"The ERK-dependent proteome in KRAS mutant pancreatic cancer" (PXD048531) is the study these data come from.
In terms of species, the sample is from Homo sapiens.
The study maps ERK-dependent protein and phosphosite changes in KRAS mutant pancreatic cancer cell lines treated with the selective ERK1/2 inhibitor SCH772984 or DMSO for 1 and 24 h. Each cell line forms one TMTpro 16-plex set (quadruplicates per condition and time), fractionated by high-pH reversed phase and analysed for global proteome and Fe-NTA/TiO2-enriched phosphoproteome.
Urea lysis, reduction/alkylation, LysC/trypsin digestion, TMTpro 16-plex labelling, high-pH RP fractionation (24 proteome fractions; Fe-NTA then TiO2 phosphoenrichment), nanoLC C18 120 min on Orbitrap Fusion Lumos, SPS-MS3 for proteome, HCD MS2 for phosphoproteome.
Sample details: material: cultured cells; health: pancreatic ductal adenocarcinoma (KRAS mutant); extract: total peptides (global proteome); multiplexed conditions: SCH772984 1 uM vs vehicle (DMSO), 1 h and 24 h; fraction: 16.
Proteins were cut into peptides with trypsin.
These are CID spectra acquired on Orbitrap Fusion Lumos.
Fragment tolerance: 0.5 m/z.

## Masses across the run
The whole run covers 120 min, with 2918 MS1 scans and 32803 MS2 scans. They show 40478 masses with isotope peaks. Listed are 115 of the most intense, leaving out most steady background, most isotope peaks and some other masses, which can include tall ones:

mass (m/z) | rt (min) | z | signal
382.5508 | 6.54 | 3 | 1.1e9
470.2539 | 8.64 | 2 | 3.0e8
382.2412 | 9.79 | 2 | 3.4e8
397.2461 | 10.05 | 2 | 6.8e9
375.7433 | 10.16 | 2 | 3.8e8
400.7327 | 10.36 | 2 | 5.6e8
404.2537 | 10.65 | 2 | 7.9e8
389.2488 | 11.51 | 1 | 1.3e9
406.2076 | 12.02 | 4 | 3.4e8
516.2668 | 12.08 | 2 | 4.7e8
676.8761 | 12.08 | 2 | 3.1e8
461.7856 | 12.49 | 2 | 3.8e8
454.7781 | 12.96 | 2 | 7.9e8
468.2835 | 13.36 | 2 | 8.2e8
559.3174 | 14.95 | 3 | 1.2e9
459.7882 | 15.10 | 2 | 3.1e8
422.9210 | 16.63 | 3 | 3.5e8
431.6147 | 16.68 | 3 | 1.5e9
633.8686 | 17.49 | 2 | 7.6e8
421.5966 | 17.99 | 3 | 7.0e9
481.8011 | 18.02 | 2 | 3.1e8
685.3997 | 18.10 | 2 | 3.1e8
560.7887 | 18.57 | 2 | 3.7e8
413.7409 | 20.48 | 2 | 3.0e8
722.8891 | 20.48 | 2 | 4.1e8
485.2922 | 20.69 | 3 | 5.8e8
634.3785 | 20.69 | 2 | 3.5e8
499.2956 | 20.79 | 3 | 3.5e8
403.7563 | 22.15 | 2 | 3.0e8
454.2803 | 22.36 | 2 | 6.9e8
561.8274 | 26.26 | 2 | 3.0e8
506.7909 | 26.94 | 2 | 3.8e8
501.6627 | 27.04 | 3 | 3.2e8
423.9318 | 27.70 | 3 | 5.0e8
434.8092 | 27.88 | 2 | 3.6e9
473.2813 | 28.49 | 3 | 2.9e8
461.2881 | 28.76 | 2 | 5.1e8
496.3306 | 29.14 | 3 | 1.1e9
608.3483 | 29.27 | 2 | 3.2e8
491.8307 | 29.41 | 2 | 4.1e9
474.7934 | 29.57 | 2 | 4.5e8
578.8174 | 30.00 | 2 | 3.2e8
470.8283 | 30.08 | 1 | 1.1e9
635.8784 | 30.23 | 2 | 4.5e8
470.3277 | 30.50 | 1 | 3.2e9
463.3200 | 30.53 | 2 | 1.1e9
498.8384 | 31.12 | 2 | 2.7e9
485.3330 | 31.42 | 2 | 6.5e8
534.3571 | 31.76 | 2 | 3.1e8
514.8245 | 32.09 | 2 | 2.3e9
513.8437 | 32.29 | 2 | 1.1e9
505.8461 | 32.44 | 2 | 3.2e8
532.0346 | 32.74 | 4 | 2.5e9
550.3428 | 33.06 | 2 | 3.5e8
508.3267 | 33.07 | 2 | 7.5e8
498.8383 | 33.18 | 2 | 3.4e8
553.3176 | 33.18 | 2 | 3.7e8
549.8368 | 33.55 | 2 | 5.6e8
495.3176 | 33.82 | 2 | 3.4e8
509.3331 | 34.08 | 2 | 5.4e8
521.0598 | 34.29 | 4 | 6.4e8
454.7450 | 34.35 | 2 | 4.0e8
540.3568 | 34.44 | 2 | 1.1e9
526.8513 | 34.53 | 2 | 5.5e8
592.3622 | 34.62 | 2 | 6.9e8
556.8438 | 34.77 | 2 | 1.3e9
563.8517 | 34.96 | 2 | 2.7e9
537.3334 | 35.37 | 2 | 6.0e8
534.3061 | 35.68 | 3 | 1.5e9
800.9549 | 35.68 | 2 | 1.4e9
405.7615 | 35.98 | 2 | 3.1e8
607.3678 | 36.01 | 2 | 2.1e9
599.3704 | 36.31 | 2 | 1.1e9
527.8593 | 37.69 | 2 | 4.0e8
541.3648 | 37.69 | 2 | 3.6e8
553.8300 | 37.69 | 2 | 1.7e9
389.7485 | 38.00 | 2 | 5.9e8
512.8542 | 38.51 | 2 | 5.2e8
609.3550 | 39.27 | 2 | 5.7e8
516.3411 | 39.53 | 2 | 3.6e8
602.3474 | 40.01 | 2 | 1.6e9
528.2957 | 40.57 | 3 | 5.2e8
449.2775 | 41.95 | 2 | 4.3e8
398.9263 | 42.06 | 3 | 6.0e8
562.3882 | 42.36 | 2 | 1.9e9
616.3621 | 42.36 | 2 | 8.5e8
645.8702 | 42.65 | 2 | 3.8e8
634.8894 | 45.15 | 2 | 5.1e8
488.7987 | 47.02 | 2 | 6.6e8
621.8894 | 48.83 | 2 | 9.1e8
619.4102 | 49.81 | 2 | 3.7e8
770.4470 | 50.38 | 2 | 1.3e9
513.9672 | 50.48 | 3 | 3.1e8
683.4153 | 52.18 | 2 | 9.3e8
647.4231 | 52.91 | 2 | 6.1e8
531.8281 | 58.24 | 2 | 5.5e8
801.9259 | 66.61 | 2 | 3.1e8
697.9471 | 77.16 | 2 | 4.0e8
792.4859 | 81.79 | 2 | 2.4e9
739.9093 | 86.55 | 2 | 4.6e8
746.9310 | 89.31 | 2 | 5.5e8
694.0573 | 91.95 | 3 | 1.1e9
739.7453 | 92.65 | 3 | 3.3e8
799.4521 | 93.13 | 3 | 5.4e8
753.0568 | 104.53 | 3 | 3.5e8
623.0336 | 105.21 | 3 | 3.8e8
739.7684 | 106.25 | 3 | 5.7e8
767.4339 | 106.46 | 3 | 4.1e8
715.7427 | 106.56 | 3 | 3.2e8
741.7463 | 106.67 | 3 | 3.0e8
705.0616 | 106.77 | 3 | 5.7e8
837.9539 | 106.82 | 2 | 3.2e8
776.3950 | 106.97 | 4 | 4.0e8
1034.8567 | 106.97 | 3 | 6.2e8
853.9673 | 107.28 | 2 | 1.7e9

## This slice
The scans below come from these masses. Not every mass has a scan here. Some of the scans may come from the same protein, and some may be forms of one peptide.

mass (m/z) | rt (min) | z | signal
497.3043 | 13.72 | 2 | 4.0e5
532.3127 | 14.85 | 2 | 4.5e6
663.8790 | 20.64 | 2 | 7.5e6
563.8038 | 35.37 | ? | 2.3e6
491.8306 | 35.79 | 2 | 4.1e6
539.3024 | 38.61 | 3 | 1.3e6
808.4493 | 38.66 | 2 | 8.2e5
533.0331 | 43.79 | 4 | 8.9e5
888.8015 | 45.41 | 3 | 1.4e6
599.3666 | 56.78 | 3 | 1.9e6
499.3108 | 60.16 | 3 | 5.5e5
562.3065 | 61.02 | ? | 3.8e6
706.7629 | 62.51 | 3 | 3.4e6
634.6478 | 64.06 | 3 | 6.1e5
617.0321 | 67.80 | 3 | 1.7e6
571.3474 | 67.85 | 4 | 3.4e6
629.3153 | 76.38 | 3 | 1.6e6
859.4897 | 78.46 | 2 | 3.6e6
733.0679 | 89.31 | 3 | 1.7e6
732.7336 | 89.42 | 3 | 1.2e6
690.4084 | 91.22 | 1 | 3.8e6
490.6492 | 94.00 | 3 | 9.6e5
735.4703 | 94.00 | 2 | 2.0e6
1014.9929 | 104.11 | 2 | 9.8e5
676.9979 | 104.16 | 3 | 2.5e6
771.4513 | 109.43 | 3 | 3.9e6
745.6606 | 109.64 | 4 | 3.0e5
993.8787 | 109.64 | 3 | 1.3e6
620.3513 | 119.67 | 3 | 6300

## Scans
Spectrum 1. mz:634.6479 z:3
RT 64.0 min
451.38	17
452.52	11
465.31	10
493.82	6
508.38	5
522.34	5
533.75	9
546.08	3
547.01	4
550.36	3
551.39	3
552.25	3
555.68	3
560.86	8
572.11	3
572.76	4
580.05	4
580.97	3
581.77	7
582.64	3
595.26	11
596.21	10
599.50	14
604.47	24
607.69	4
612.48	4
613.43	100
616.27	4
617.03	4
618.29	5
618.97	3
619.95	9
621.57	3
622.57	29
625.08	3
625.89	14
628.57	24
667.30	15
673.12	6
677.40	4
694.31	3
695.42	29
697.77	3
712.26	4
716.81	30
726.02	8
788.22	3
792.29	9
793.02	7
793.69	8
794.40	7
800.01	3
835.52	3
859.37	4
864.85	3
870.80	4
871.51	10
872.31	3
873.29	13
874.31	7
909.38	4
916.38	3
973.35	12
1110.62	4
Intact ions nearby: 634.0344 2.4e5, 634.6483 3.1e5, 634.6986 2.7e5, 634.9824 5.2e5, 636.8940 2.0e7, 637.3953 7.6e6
Ranked matches:
1) [TMTpro]-FGSVPHGGFGM[Oxidation]GFER, 99%
Source protein: Asparaginyl-tRNA synthetase (NARS2, Q96I59)
Fragment annotation:
y14-H2O²⁺	716.81
b4	695.42
y11²⁺	604.47
y3	451.38
a4	667.30
y9	973.35
b6²⁺ or y13³⁺	465.31
b5	792.29
b7²⁺	493.82
b8²⁺	522.34
b4-H2O	677.40
y7	859.37
y6	712.26
y10²⁺	555.68
y6-H2O	694.31
b13²⁺	800.01
y8	916.38

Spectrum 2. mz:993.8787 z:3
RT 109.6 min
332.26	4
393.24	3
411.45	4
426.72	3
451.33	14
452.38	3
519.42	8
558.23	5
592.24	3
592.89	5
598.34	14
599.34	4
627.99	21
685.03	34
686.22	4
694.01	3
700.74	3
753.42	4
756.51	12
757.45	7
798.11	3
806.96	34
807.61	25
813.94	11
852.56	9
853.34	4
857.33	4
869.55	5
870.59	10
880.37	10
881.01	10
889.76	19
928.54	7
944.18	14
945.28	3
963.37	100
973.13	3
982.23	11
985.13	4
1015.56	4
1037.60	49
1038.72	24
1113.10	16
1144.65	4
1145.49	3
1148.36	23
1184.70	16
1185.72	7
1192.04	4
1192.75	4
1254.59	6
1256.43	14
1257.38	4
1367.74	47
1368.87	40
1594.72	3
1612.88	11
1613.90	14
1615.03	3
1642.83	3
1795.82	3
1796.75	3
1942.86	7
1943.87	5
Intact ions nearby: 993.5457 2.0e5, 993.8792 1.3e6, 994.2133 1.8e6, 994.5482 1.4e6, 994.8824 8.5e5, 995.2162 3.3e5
Ranked matches:
1) [TMTpro]-VTTFVSEDALPETTFPALASFK[TMTpro], 99%
Source protein: Synergin gamma (SYNRG, Q9UMZ2)
Fragment annotation:
b15-H2O²⁺	963.37
y7	1037.60
b10	1367.74
b10 iso1	1368.87
y12²⁺	806.96
y7 iso1	1038.72
b19²⁺	1148.36
b9²⁺	627.99
y8	1184.70
b21-H2O²⁺	1256.43
y2	598.34
y1	451.33
y12 iso1	1613.90
y4	756.51
y12	1612.88
b5	852.56
y7²⁺	519.42
y8 iso1	1185.72
b15	1942.86
y4 iso1	757.45
b9	1254.59
y5	869.55
b15 iso1	1943.87
y8²⁺	592.89
y2 iso1	599.34
b4	753.42
y10²⁺	694.01
b14 iso1	1796.75
y1 iso1	452.38
b14	1795.82
y12-H2O²⁺	798.11

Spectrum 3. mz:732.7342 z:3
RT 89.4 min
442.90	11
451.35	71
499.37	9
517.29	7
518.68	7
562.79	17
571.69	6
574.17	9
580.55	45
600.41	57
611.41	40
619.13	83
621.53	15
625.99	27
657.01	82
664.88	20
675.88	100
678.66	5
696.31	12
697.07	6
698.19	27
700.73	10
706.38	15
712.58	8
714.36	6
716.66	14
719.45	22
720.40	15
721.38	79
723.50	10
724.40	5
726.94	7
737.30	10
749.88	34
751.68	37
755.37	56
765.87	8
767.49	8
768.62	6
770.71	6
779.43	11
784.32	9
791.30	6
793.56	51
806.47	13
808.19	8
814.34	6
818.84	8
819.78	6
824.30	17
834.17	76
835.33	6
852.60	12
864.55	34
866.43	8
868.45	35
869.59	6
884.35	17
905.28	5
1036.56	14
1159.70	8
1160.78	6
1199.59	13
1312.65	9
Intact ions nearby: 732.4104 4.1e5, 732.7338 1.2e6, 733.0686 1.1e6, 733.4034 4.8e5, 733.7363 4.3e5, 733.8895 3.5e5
Ranked matches:
1) [TMTpro]-LVSYTPAYLEGSC[Carbamidomethyl]K[TMTpro], 99%
Source protein: F-box only protein 5 (FBXO5, Q9UKT4)
Fragment annotation:
b9²⁺	657.01
b10²⁺	721.38
y1	451.35
b8²⁺	600.41
y4	755.37
b12²⁺	793.56
y7²⁺	580.55
y2	611.41
b5	868.45
b13-H2O²⁺	864.55
b11²⁺	749.88
y3	698.19
y9²⁺	664.88
y5	884.35
y10-H2O²⁺	706.38
b7	1036.56
b8	1199.59
y5²⁺	442.90
y4-H2O	737.30
b9	1312.65
b2-H2O or y6²⁺	499.37
b10-H2O²⁺	712.58
b4	767.49
y5-H2O	866.43
b2	517.29
precursor-H2O³⁺	726.94
b7²⁺	518.68
b5 iso1	869.59

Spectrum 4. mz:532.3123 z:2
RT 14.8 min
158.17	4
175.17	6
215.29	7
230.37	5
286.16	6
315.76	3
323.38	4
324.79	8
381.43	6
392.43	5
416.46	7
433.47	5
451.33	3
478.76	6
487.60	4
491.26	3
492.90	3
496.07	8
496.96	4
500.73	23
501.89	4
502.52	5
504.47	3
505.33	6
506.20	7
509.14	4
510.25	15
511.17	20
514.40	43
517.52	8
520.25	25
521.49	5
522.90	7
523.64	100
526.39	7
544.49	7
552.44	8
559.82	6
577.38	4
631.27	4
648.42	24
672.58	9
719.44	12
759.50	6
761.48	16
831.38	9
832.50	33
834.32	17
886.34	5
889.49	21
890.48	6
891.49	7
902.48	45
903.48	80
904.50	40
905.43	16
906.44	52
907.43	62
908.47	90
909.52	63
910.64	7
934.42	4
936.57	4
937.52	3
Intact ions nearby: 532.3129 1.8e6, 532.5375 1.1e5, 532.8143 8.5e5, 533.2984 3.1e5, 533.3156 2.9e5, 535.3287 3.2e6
Ranked matches:
1) [TMTpro]-SQGALAGR, 99%
Source protein: Receptor expression-enhancing protein 4 (REEP4, Q9H6H4)
Fragment annotation:
precursor-H2O²⁺	523.64
b6	832.50
b2	520.25
b4	648.42
b7	889.49
b5	761.48
y7	672.58
y6	544.49
y3-NH3	286.16
b7 iso1	890.48
y1	175.17
b4-NH3	631.27
b3	577.38
y1-NH3	158.17

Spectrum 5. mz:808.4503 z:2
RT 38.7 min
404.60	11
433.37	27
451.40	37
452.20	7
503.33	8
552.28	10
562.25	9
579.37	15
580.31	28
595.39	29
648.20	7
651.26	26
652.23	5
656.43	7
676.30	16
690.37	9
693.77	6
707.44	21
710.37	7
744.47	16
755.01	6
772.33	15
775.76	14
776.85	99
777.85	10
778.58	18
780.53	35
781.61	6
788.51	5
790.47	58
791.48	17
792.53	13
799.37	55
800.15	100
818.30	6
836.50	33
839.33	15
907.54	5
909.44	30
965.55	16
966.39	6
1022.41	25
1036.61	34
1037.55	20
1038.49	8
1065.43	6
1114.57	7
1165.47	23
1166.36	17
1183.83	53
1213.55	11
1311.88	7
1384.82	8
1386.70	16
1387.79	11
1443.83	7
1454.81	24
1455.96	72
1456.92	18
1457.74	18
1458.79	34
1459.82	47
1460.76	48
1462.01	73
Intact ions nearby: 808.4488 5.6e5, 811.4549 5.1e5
Ranked matches:
1) [TMTpro]-QFAEEQQK[TMTpro], 99%
Source protein: Synergin gamma (SYNRG, Q9UMZ2)
Fragment annotation:
precursor-H2O²⁺	799.37
y7	1183.83
y1	451.40
b4	780.53
y6	1036.61
y4	836.50
b5	909.44
b2	580.31
b1 or y1-H2O	433.37
b3	651.26
b7	1165.47
y3	707.44
b7 iso1	1166.36
y5	965.55
y2	579.37
a2	552.28
y3-NH3	690.37
b2-H2O	562.25
y4-H2O	818.30
b4 iso1	781.61
y5 iso1	966.39
b3 iso1	652.23

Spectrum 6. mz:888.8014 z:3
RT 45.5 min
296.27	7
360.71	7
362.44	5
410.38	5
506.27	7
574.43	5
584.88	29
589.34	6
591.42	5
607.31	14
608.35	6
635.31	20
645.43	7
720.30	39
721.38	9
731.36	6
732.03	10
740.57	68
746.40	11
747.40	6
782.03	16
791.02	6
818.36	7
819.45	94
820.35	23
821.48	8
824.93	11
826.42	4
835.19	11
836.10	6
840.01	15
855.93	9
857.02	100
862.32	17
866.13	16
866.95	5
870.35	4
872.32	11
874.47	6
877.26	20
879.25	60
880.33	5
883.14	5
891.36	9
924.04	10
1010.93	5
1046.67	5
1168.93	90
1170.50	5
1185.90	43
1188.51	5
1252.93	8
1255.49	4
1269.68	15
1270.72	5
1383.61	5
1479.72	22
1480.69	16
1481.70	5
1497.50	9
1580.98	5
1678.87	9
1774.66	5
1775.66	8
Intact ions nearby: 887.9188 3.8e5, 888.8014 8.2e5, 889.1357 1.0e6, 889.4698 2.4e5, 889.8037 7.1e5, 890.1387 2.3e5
Ranked matches:
1) [TMTpro]-GTQEVAPPTPLTPTSHTANTSPR, 99%
Source protein: Casein kinase I isoform delta (CSNK1D, P48730)
Fragment annotation:
b5	819.45
y14²⁺	740.57
y17-H2O²⁺	879.25
b9	1185.90
b4	720.30
y11²⁺	584.88
b5 iso1	820.35
y14	1479.72
y12²⁺	635.31
y14 iso1	1480.69
y15-H2O²⁺	782.03
y12	1269.68
b6-H2O	872.32
y7	746.40
b15²⁺	891.36
b4 iso1	721.38
y6	645.43
y14-H2O²⁺	731.36
y15²⁺	791.02
y7 iso1	747.40
b1	362.44
b3	591.42
y12 iso1	1270.72
y15	1580.98

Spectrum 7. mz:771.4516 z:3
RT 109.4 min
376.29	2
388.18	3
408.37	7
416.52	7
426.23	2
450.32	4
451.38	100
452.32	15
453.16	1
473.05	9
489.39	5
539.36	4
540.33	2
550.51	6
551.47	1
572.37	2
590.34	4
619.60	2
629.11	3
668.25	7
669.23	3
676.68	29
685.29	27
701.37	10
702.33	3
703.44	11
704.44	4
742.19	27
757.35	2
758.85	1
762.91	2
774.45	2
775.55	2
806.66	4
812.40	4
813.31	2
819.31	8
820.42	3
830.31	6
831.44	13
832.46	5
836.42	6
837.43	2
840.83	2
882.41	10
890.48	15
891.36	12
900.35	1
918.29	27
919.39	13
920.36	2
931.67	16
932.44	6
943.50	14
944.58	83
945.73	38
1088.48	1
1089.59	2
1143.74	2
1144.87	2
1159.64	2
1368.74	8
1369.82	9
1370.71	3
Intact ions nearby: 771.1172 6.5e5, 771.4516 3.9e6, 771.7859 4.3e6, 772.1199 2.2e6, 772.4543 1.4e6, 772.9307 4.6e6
Ranked matches:
1) [TMTpro]-AITIAGIPQSIIEC[Trioxidation]VK[TMTpro], 90%
Source protein: Isoform 4 of Poly(rC)-binding protein 2 (PCBP2, Q15366-4) (or a close relative)
Fragment annotation:
y1	451.38
b7	944.58
b7 iso1	945.73
b11-H2O²⁺ or y9-NH3²⁺	676.68
b12²⁺	742.19
b11²⁺ or y9²⁺	685.29
b15²⁺	931.67
y1 iso1	452.32
y5	943.50
b6	831.44
b4	703.44
b14²⁺	882.41
y3	701.37
b7²⁺	473.05
b11	1369.82
y9	1368.74
y2	550.51
y4	830.31
b6 iso1	832.46
b2	489.39
b3	590.34
b13²⁺	806.66
y4-H2O	812.40
b4 iso1	704.44
b10²⁺	629.11
y3 iso1	702.33
b11 iso1	1370.71
b5	774.45
b1	376.29
y4-H2O iso1	813.31
y2 iso1	551.47

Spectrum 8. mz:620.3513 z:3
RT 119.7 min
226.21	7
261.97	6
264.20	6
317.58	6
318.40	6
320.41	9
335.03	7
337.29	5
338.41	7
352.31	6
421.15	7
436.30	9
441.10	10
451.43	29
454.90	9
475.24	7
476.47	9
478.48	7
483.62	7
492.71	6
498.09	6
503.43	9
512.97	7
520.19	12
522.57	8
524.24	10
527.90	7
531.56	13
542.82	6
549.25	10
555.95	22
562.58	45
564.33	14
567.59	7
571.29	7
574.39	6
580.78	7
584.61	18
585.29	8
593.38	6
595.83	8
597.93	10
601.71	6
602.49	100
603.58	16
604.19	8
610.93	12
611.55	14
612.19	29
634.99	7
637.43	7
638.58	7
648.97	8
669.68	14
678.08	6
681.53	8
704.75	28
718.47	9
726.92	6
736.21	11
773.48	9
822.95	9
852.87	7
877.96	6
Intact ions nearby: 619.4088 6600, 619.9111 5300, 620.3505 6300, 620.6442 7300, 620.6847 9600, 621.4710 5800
Ranked matches: unassigned

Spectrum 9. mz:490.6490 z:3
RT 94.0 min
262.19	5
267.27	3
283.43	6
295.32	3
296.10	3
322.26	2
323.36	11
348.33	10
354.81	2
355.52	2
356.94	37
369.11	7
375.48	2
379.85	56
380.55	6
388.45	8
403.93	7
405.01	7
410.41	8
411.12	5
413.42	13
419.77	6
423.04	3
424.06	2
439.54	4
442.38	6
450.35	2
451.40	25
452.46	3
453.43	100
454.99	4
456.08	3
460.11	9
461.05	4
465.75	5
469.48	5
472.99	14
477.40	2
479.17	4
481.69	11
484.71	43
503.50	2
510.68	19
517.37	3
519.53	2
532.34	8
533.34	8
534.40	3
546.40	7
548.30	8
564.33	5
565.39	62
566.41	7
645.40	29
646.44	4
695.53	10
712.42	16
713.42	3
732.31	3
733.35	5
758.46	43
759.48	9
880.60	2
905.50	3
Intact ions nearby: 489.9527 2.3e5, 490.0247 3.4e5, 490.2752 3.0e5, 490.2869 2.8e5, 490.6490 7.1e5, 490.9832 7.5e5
Ranked matches:
1) [TMTpro]-VLQIFNK[TMTpro], 99%
Source protein: MAP kinase-activated protein kinase 2 (MAPKAPK2, P49137)
Fragment annotation:
b5²⁺	453.43
y2	565.39
b4²⁺	379.85
b4	758.46
precursor-H2O³⁺	484.71
y3²⁺	356.94
b3	645.40
y1	451.40
b6²⁺	510.68
y3	712.42
y4²⁺	413.42
b3²⁺	323.36
b4 iso1	759.48
y2-NH3	548.30
y2 iso1	566.41
b3 iso1	646.44
b5	905.50
y3 iso1	713.42
b2	517.37
y1 iso1	452.46
y5²⁺	477.40

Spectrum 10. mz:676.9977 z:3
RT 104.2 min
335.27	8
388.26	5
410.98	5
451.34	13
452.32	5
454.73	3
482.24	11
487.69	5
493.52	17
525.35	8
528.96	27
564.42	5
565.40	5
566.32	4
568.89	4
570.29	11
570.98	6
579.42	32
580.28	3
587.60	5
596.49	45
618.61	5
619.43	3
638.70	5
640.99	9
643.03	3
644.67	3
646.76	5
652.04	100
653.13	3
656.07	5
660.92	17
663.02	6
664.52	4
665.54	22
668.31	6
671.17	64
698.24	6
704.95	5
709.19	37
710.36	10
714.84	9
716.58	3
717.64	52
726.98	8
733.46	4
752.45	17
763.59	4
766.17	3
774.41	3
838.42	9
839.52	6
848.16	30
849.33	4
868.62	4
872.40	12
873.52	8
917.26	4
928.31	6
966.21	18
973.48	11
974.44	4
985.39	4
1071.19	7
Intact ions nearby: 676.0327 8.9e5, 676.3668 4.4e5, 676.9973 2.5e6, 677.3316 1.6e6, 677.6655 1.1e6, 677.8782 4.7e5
Ranked matches:
1) [TMTpro]-GYPSEFATYLNFC[Carbamidomethyl]R, 99%
Source protein: Casein kinase I isoform delta (CSNK1D, P48730)
Fragment annotation:
b9-H2O²⁺ or y10-H2O²⁺	652.04
precursor-H2O³⁺	671.17
b10²⁺	717.64
y9²⁺	596.49
y5	709.19
b8²⁺	579.42
b12²⁺	848.16
b7²⁺	528.96
y10²⁺ or b9²⁺	660.92
y6	872.40
y7	973.48
y3	482.24
b8-H2O²⁺	570.29
y5 iso1	710.36
b5	838.42
y2	335.27
b2	525.35
y6 iso1	873.52
b5 iso1	839.52
y7 iso1	974.44
b11²⁺	774.41

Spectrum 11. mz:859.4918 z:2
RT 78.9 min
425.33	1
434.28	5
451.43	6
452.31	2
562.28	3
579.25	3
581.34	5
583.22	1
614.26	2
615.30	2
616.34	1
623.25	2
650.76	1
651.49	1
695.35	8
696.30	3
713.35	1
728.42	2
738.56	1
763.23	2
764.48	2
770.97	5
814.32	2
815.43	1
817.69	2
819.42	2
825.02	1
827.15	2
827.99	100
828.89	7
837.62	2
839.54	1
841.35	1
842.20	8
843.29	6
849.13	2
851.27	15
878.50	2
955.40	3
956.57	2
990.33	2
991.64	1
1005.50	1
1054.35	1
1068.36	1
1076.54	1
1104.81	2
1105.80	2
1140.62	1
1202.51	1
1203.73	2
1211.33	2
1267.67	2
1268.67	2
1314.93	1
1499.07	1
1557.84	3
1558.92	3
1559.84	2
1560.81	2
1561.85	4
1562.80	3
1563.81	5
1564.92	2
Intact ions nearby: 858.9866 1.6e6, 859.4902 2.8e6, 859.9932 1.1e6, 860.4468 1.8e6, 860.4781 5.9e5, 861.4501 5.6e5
Ranked matches:
1) [TMTpro]-FM[Oxidation]ELNLAQK[TMTpro], 80%
2) something else, 20%
Source protein: Prefoldin subunit 3 (VBP1, P61758), if the peptide is right
Fragment annotation:
precursor-NH3²⁺	851.27
y1	451.43
b2-H2O	581.34
y1-NH3	434.28
y2-NH3	562.28
y2	579.25
b5	955.40
b5 iso1	956.57

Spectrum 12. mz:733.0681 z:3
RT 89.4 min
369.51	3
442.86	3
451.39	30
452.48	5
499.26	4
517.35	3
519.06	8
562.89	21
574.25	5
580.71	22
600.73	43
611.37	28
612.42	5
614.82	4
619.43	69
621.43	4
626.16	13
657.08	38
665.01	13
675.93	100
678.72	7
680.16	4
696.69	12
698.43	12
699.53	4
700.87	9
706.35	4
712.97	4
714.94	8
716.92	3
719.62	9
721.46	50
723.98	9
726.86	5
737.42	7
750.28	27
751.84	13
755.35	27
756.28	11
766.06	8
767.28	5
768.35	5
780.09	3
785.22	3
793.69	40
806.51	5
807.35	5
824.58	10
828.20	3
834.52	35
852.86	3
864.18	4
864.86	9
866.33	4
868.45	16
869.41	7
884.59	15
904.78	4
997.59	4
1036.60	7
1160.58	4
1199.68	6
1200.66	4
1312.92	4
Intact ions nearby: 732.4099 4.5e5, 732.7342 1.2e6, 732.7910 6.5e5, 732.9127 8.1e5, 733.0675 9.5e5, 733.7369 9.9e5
Ranked matches:
1) [TMTpro]-LVSYTPAYLEGSC[Carbamidomethyl]K[TMTpro] as its M+1 isotope, 99%
Source protein: F-box only protein 5 (FBXO5, Q9UKT4)
Fragment annotation:
b10²⁺	721.46
b8²⁺	600.73
b12²⁺	793.69
b9²⁺	657.08
y1	451.39
y2	611.37
b11²⁺	750.28
y4	755.35
y7²⁺	580.71
b5	868.45
y5	884.59
y9²⁺	665.01
y3	698.43
y4 iso1	756.28
b13-H2O²⁺ or b13-NH3²⁺	864.86
b7²⁺	519.06
y4-H2O	737.42
b7	1036.60
b5 iso1	869.41
b8	1199.68
y1 iso1	452.48
y2 iso1	612.42
b9	1312.92
b8 iso1	1200.66
y6	997.59
y7	1160.58
y3 iso1	699.53
b2	517.35
y5²⁺	442.86

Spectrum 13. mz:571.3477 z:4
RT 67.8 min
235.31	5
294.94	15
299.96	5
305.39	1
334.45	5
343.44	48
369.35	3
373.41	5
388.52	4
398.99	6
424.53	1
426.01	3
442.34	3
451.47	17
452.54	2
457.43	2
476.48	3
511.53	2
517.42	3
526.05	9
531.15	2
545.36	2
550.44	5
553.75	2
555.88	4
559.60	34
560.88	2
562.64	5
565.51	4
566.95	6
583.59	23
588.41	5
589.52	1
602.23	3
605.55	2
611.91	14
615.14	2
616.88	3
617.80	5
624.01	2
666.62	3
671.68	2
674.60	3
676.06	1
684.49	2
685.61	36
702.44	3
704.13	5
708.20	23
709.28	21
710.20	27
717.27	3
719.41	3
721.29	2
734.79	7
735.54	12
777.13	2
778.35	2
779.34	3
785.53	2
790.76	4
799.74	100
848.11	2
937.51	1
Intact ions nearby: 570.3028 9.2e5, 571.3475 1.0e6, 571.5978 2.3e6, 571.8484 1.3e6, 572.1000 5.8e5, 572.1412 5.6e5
Ranked matches:
1) [TMTpro]-K[TMTpro]LTVN[Deamidated]GFVEPHK[TMTpro], 98%
Source protein: Importin-11 (IPO11, Q9UI26)
Fragment annotation:
b9²⁺	799.74
y3²⁺	343.44
y3 or b7²⁺	685.61
y7²⁺	559.60
y10-H2O²⁺	708.20
b5²⁺	583.59
y1	451.47
y2²⁺	294.94
b4²⁺	526.05
y2	588.41
y9²⁺	666.62
y6²⁺	531.15
b10²⁺	848.11
y1 iso1	452.54
y2 iso1	589.52

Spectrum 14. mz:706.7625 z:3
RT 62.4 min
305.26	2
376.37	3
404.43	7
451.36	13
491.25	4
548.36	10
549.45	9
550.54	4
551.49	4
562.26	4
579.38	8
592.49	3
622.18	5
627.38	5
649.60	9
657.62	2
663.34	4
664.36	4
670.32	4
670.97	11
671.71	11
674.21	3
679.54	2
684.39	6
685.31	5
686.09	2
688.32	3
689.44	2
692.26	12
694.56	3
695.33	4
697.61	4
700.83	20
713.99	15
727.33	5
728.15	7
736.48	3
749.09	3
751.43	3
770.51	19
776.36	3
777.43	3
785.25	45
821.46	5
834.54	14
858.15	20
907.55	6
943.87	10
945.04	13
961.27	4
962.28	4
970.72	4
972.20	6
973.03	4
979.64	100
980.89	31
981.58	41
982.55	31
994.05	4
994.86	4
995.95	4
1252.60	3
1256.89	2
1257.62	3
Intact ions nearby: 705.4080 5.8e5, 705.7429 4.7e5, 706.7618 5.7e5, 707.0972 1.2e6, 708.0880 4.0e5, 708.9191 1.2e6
Ranked matches:
1) [TMTpro]-VFAENK[TMTpro]EIQK[TMTpro], 99%
Source protein: Anterior gradient protein 2 homolog (AGR2, O95994)
Fragment annotation:
y9²⁺	858.15
precursor-H2O³⁺	700.83
b8²⁺	770.51
b7²⁺	713.99
b9²⁺	834.54
y1	451.36
y3	692.26
b6²⁺	649.60
y2	579.38
b1	404.43
y6²⁺	684.39
y5²⁺	627.38
y4	821.46
b2	551.49
b4	751.43
y7²⁺	749.09

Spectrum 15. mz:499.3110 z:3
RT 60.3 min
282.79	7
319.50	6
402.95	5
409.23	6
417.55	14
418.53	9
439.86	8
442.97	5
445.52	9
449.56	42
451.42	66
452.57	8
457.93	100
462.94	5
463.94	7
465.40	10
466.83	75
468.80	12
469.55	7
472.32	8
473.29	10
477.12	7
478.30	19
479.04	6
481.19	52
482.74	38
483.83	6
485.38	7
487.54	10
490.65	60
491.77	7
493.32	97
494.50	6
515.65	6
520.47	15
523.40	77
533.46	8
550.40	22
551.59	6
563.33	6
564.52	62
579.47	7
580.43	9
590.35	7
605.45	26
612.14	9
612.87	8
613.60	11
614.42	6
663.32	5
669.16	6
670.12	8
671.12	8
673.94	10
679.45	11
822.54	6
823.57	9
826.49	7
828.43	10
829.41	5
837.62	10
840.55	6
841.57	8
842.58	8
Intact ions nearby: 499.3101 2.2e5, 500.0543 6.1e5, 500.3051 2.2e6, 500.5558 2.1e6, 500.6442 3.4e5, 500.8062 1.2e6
Ranked matches:
1) [TMTpro]-VC[Carbamidomethyl]PATVIK[TMTpro], 65%
2) something else, 35%
Source protein: Kinesin-like protein KIF18B (KIF18B, Q86Y91), if the peptide is right
Fragment annotation:
b6-H2O²⁺ or y6-H2O²⁺	457.93
precursor-H2O³⁺	493.32
b7²⁺	523.40
b6²⁺ or y6²⁺	466.83
y1	451.42
y2	564.52
b5²⁺	417.55
y1 iso1	452.57

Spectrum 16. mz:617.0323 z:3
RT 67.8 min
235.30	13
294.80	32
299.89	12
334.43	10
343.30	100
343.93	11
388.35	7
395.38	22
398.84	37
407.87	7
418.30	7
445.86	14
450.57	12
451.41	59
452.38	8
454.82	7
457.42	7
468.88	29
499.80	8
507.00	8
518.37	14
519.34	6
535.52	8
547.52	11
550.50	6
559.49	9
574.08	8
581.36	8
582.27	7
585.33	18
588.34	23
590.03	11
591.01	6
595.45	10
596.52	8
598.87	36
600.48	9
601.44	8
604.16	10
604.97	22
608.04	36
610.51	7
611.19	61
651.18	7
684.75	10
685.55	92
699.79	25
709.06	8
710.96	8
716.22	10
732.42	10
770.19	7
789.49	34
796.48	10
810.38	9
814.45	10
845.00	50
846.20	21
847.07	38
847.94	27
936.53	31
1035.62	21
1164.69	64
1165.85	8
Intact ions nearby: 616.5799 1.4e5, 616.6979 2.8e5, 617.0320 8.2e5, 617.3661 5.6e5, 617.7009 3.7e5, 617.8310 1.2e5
Compared with scan 13, the neutral mass is about 433.29 Da lighter. Shared peaks include that scan's y1, y2, y2²⁺, y3²⁺ and y7²⁺.
Ranked matches:
1) [TMTpro]-LTVNGFVEPHK[TMTpro], 99%
Source protein: Importin-11 (IPO11, Q9UI26)
Fragment annotation:
y3²⁺	343.30
y3	685.55
b8	1164.69
precursor-H2O³⁺	611.19
y1	451.41
b5	789.49
y2²⁺	294.80
b6	936.53
b6²⁺	468.88
b10²⁺	699.79
y2	588.34
b5²⁺	395.38
b7	1035.62
b7²⁺	518.37
b4	732.42
y4	814.45
y4-H2O	796.48
b3-H2O	600.48
y7²⁺	559.49
b8 iso1	1165.85
b8-H2O²⁺	574.08
y1 iso1	452.38
y5²⁺	457.42
y4²⁺	407.87
b1	418.30
y7-H2O²⁺	550.50

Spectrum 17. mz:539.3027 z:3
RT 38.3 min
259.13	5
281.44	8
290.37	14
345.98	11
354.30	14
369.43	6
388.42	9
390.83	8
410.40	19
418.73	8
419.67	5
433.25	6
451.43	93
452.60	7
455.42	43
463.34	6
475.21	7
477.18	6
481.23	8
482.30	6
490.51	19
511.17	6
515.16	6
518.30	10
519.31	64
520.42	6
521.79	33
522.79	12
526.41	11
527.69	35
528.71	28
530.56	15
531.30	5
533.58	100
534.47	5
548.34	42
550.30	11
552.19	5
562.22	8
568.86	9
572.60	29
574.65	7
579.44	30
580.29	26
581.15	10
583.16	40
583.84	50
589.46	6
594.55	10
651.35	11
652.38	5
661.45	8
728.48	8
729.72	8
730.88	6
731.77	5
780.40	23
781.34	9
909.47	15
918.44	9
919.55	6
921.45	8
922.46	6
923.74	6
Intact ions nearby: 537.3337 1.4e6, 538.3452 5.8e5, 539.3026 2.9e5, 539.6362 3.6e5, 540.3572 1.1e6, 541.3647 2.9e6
The same neutral mass as scan 5, in a different charge state and at about the same time. The peaks in common include that scan's b3, b4, b5, y1 and y2.
Ranked matches:
1) [TMTpro]-QFAEEQQK[TMTpro], 99%
Source protein: Synergin gamma (SYNRG, Q9UMZ2)
Fragment annotation:
precursor-H2O³⁺	533.58
y1	451.43
b5²⁺	455.42
b7²⁺	583.16
y2	579.44
b4	780.40
b5	909.47
y3²⁺	354.30
y2²⁺	290.37
b3	651.35
b4 iso1	781.34
b4²⁺	390.83
y4²⁺	418.73
y1 iso1	452.60
b1	433.25
b3 iso1	652.38

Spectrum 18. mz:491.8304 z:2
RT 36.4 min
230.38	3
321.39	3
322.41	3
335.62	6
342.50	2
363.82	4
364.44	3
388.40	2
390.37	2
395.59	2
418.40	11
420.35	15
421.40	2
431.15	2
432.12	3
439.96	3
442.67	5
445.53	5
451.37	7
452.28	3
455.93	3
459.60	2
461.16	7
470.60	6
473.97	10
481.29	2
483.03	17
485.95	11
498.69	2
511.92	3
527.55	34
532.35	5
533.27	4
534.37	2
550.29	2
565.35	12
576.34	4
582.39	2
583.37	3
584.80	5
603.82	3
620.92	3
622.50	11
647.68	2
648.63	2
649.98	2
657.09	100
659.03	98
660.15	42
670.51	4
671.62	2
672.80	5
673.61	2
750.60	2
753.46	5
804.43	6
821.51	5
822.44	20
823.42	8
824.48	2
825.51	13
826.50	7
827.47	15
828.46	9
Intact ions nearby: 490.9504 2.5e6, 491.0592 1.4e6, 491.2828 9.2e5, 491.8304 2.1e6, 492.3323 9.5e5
Ranked matches: unknown

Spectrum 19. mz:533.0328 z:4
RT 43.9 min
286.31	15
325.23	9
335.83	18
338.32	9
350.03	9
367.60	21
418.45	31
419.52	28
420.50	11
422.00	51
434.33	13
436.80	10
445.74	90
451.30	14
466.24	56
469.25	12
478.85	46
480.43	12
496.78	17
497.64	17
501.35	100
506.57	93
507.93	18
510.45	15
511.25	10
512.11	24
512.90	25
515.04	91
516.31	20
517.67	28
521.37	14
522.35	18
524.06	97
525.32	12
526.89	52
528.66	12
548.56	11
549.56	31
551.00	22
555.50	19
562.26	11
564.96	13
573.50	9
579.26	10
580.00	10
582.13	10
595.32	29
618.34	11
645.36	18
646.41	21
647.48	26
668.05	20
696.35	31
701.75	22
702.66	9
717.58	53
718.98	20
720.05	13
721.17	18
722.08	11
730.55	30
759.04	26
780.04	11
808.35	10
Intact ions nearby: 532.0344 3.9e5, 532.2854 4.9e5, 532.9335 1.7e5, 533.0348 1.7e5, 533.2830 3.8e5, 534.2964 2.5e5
Ranked matches:
1) [TMTpro]-HEVPPHVYAVTEGAYR, 98%
Source protein: Myosin-14 (MYH14, Q7Z406)
Fragment annotation:
b6²⁺	501.35
y9²⁺	515.04
b9³⁺	445.74
y4	466.24
b10²⁺	717.58
b8³⁺	422.00
b10³⁺	478.85
y6	696.35
y13²⁺	730.55
y5	595.32
b7²⁺	551.00
b9²⁺	668.05
b3²⁺	335.83
b2²⁺	286.31
y10²⁺	564.96
y14²⁺	780.04
y2	338.32

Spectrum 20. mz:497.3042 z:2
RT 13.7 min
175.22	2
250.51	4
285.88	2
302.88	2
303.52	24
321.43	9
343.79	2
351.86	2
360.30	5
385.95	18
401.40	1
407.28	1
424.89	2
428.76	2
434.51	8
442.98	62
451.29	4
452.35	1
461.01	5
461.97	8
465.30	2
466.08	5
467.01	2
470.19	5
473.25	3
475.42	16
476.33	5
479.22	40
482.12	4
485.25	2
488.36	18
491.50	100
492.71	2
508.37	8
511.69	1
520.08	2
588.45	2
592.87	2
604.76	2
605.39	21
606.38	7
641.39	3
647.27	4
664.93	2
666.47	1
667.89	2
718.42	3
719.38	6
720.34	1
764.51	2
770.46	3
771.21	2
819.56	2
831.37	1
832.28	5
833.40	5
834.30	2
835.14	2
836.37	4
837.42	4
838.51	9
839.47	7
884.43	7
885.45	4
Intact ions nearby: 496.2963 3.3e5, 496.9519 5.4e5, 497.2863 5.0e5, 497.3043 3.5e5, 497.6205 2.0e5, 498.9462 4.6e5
Ranked matches: unassigned

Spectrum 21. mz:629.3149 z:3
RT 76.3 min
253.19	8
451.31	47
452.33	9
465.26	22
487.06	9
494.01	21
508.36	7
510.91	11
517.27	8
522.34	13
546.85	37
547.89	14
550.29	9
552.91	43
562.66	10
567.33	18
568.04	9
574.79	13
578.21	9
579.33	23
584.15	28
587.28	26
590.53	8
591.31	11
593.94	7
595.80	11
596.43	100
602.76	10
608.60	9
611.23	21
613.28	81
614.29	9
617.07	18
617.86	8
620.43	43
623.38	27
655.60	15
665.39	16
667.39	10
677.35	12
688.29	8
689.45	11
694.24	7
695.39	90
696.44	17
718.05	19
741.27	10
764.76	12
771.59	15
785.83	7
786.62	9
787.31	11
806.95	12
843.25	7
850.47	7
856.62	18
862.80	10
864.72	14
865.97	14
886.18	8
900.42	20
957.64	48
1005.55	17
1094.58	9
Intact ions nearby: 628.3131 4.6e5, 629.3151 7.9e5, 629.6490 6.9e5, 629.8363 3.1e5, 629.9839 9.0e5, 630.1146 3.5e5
Compared with scan 1, the neutral mass is about 16.00 Da lighter. The peaks in common include scan 1's b4, b7²⁺, b8²⁺ and y3. Moved by the same mass: that scan's y7 to 843.25, y8 to 900.42, y9 to 957.64.
Ranked matches:
1) [TMTpro]-FGSVPHGGFGMGFER, 99%
Source protein: Asparaginyl-tRNA synthetase (NARS2, Q96I59)
Fragment annotation:
b3 or y11²⁺	596.43
b4	695.39
y9	957.64
y3	451.31
b6²⁺	465.26
b7²⁺	494.01
y8	900.42
y14²⁺	718.05
b14²⁺	856.62
b8²⁺	522.34
b9²⁺	595.80
y13²⁺	689.45
y10	1094.58
y7	843.25
y4	508.36

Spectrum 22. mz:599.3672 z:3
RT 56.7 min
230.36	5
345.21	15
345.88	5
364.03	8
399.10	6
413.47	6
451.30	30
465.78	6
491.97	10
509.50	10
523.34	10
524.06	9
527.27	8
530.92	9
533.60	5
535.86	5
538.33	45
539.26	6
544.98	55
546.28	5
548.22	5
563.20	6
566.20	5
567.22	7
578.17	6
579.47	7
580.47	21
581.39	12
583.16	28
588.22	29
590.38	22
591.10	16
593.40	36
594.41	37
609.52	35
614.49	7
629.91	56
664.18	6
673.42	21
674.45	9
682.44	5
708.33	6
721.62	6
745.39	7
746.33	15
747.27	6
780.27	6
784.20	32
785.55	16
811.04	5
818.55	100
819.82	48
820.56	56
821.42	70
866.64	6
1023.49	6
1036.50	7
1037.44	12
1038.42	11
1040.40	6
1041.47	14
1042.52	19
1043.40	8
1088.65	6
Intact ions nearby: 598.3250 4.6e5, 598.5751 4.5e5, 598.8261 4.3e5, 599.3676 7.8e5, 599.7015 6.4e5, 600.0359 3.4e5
Ranked matches:
1) [TMTpro]-IRDQLSAVASK[TMTpro], 99%
Source protein: COMM domain-containing protein 9 (COMMD9, Q9P000)
Fragment annotation:
b9²⁺	629.91
b7²⁺	544.98
y2	538.33
b8²⁺	594.41
precursor-H2O³⁺	593.40
y3	609.52
y1	451.30
b10²⁺	673.42
b3²⁺	345.21
b6²⁺	509.50
b5²⁺	465.78
b7	1088.65
y6	866.64
y2 iso1	539.26
y4	708.33

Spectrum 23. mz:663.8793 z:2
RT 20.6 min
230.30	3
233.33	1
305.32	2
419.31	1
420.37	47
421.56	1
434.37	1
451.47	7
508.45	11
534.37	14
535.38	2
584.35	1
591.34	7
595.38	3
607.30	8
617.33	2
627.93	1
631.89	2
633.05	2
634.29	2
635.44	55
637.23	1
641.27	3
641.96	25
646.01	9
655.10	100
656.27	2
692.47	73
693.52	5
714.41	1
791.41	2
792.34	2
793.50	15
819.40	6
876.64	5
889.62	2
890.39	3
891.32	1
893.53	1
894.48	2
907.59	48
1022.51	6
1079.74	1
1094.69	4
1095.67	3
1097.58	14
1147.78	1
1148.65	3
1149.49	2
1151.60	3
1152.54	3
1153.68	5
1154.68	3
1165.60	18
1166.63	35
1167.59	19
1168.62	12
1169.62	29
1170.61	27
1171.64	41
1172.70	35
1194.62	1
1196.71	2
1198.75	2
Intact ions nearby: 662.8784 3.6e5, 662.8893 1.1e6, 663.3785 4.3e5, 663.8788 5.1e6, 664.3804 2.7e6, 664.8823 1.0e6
Ranked matches:
1) [TMTpro]-DNTPSGK[TMTpro], 99%
Source protein: Synergin gamma (SYNRG, Q9UMZ2)
Fragment annotation:
precursor-H2O²⁺	655.10
y4	692.47
b3	635.44
y6	907.59
b1	420.37
y5	793.50
b2	534.37
y2	508.45
a3	607.30
y1	451.47
b5	819.40
b6	876.64
y4 iso1	693.52
y3	595.38
b3-H2O	617.33
y6-H2O	889.62
b2 iso1	535.38
b1 iso1	421.56

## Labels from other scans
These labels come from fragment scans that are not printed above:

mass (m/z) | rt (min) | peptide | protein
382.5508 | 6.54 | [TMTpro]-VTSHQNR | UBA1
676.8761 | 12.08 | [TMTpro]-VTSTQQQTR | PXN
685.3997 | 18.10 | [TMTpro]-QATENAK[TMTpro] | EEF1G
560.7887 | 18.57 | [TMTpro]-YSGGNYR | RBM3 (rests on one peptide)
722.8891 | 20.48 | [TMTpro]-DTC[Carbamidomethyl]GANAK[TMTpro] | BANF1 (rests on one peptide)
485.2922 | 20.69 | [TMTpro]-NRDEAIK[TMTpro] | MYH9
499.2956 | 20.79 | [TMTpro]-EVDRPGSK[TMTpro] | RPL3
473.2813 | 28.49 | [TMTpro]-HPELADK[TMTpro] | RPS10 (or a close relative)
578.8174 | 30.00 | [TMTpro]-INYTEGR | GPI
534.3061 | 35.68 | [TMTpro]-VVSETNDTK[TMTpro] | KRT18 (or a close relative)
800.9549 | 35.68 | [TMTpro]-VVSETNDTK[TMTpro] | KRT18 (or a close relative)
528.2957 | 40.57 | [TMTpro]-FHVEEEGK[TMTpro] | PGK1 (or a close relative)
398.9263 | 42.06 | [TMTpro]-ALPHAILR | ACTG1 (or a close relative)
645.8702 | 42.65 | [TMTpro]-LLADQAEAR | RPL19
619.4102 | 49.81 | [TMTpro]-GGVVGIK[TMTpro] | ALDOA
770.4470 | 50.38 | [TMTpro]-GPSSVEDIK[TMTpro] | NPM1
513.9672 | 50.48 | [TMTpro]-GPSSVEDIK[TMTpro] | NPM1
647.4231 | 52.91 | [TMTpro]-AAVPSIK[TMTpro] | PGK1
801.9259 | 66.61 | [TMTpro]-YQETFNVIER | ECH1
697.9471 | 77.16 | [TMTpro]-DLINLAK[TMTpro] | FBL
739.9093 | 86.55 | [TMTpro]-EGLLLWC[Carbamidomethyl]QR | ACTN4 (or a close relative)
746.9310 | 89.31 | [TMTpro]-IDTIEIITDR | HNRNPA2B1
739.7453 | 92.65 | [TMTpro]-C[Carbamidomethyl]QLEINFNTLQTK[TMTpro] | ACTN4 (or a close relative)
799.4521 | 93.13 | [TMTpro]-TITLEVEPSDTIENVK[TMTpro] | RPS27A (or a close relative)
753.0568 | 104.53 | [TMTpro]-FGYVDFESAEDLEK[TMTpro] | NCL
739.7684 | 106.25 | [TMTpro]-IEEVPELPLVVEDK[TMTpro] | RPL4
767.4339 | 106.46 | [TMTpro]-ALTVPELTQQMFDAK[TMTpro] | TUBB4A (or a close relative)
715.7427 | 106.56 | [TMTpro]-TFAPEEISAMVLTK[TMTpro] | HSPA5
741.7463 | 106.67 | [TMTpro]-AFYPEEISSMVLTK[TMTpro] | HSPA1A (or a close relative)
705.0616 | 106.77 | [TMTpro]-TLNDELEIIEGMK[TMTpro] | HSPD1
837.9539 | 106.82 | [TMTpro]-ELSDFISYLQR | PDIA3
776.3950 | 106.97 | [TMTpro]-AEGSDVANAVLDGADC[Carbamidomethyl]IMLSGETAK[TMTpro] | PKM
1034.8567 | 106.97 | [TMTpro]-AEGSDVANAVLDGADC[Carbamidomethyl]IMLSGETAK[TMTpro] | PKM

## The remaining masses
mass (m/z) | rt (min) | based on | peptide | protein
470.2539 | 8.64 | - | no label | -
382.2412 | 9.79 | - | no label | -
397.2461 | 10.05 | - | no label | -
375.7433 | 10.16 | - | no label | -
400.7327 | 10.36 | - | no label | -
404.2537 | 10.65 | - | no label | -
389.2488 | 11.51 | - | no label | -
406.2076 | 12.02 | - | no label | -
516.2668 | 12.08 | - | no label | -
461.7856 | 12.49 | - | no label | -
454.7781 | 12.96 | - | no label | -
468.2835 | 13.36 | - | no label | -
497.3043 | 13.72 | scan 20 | no label | -
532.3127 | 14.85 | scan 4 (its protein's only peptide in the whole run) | [TMTpro]-SQGALAGR | REEP4 (rests on one peptide)
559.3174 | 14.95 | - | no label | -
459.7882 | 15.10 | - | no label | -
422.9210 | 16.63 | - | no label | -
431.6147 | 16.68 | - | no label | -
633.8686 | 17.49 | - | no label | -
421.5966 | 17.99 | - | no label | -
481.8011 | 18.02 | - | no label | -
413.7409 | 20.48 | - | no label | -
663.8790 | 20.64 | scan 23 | [TMTpro]-DNTPSGK[TMTpro] | SYNRG
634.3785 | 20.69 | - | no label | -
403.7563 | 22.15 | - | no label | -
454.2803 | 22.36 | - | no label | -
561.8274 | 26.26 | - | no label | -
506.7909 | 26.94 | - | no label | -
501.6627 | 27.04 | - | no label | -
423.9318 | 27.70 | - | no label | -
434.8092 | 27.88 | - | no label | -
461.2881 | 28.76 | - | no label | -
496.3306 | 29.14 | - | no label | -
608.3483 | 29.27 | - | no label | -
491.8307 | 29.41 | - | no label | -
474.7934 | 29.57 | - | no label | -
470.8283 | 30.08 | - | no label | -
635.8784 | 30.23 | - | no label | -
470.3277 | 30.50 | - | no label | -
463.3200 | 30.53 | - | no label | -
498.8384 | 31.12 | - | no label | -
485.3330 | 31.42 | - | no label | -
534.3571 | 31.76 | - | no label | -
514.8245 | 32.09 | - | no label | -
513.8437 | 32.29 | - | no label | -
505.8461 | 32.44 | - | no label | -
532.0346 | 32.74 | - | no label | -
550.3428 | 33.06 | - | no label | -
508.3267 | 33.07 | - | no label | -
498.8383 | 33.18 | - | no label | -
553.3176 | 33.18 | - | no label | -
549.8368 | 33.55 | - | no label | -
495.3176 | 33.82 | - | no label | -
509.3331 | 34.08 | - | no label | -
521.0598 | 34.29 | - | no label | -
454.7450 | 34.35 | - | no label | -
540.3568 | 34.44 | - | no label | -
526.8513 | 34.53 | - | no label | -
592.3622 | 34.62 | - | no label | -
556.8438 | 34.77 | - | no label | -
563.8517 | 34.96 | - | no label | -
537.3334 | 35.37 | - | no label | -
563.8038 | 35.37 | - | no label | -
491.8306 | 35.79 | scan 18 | no label | -
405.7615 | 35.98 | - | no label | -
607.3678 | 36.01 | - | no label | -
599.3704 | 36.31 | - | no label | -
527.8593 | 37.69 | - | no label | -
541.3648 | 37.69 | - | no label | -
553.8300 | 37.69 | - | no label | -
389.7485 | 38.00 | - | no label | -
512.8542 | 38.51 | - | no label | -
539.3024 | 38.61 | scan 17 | [TMTpro]-QFAEEQQK[TMTpro] | SYNRG
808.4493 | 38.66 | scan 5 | [TMTpro]-QFAEEQQK[TMTpro] | SYNRG
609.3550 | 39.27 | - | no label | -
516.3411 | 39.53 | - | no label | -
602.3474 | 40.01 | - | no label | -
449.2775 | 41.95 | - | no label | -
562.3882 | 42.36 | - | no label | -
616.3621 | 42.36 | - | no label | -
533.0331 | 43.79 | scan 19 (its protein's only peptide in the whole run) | [TMTpro]-HEVPPHVYAVTEGAYR | MYH14 (rests on one peptide)
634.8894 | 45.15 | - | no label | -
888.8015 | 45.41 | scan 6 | [TMTpro]-GTQEVAPPTPLTPTSHTANTSPR | CSNK1D
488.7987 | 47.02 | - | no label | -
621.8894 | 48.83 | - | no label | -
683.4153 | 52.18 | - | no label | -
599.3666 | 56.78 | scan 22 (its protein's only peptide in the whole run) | [TMTpro]-IRDQLSAVASK[TMTpro] | COMMD9 (rests on one peptide)
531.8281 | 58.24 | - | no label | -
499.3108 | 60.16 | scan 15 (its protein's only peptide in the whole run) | [TMTpro]-VC[Carbamidomethyl]PATVIK[TMTpro] (uncertain) | KIF18B, if the peptide is right (rests on one peptide)
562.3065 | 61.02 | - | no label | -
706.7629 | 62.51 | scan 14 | [TMTpro]-VFAENK[TMTpro]EIQK[TMTpro] | AGR2
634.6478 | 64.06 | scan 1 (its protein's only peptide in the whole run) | [TMTpro]-FGSVPHGGFGM[Oxidation]GFER | NARS2 (rests on one peptide)
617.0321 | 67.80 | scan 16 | [TMTpro]-LTVNGFVEPHK[TMTpro] | IPO11
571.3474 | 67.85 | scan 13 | [TMTpro]-K[TMTpro]LTVN[Deamidated]GFVEPHK[TMTpro] | IPO11
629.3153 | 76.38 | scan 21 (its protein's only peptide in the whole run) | [TMTpro]-FGSVPHGGFGMGFER | NARS2 (rests on one peptide)
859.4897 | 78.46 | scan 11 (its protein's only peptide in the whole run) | [TMTpro]-FM[Oxidation]ELNLAQK[TMTpro] (uncertain) | VBP1, if the peptide is right (rests on one peptide)
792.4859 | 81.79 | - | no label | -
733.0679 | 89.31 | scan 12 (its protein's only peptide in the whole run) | [TMTpro]-LVSYTPAYLEGSC[Carbamidomethyl]K[TMTpro] as its M+1 isotope | FBXO5 (rests on one peptide)
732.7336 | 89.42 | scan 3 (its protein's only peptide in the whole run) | [TMTpro]-LVSYTPAYLEGSC[Carbamidomethyl]K[TMTpro] | FBXO5 (rests on one peptide)
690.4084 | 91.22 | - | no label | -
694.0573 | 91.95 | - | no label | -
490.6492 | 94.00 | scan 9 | [TMTpro]-VLQIFNK[TMTpro] | MAPKAPK2
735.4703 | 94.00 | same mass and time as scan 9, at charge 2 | [TMTpro]-VLQIFNK[TMTpro] | MAPKAPK2
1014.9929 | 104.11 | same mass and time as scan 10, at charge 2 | [TMTpro]-GYPSEFATYLNFC[Carbamidomethyl]R | CSNK1D
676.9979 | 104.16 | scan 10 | [TMTpro]-GYPSEFATYLNFC[Carbamidomethyl]R | CSNK1D
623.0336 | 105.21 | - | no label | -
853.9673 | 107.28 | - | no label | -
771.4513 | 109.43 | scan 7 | [TMTpro]-AITIAGIPQSIIEC[Trioxidation]VK[TMTpro] | PCBP2 (or a close relative)
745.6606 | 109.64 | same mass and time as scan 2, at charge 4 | [TMTpro]-VTTFVSEDALPETTFPALASFK[TMTpro] | SYNRG
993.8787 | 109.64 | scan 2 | [TMTpro]-VTTFVSEDALPETTFPALASFK[TMTpro] | SYNRG
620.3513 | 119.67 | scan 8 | no label | -

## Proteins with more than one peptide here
- Scans 2, 5, 17 and 23: 3 peptides of Synergin gamma (SYNRG, Q9UMZ2). These scans cover residues 118-125, 765-771 and 947-968 of its 1314 residues.
- Scans 6 and 10: 2 peptides of Casein kinase I isoform delta (CSNK1D, P48730). These scans cover residues 243-256 and 336-358 of its 415 residues.
- Scans 13 and 16: 2 peptides of Importin-11 (IPO11, Q9UI26). These scans cover residues 220-231 of its 975 residues.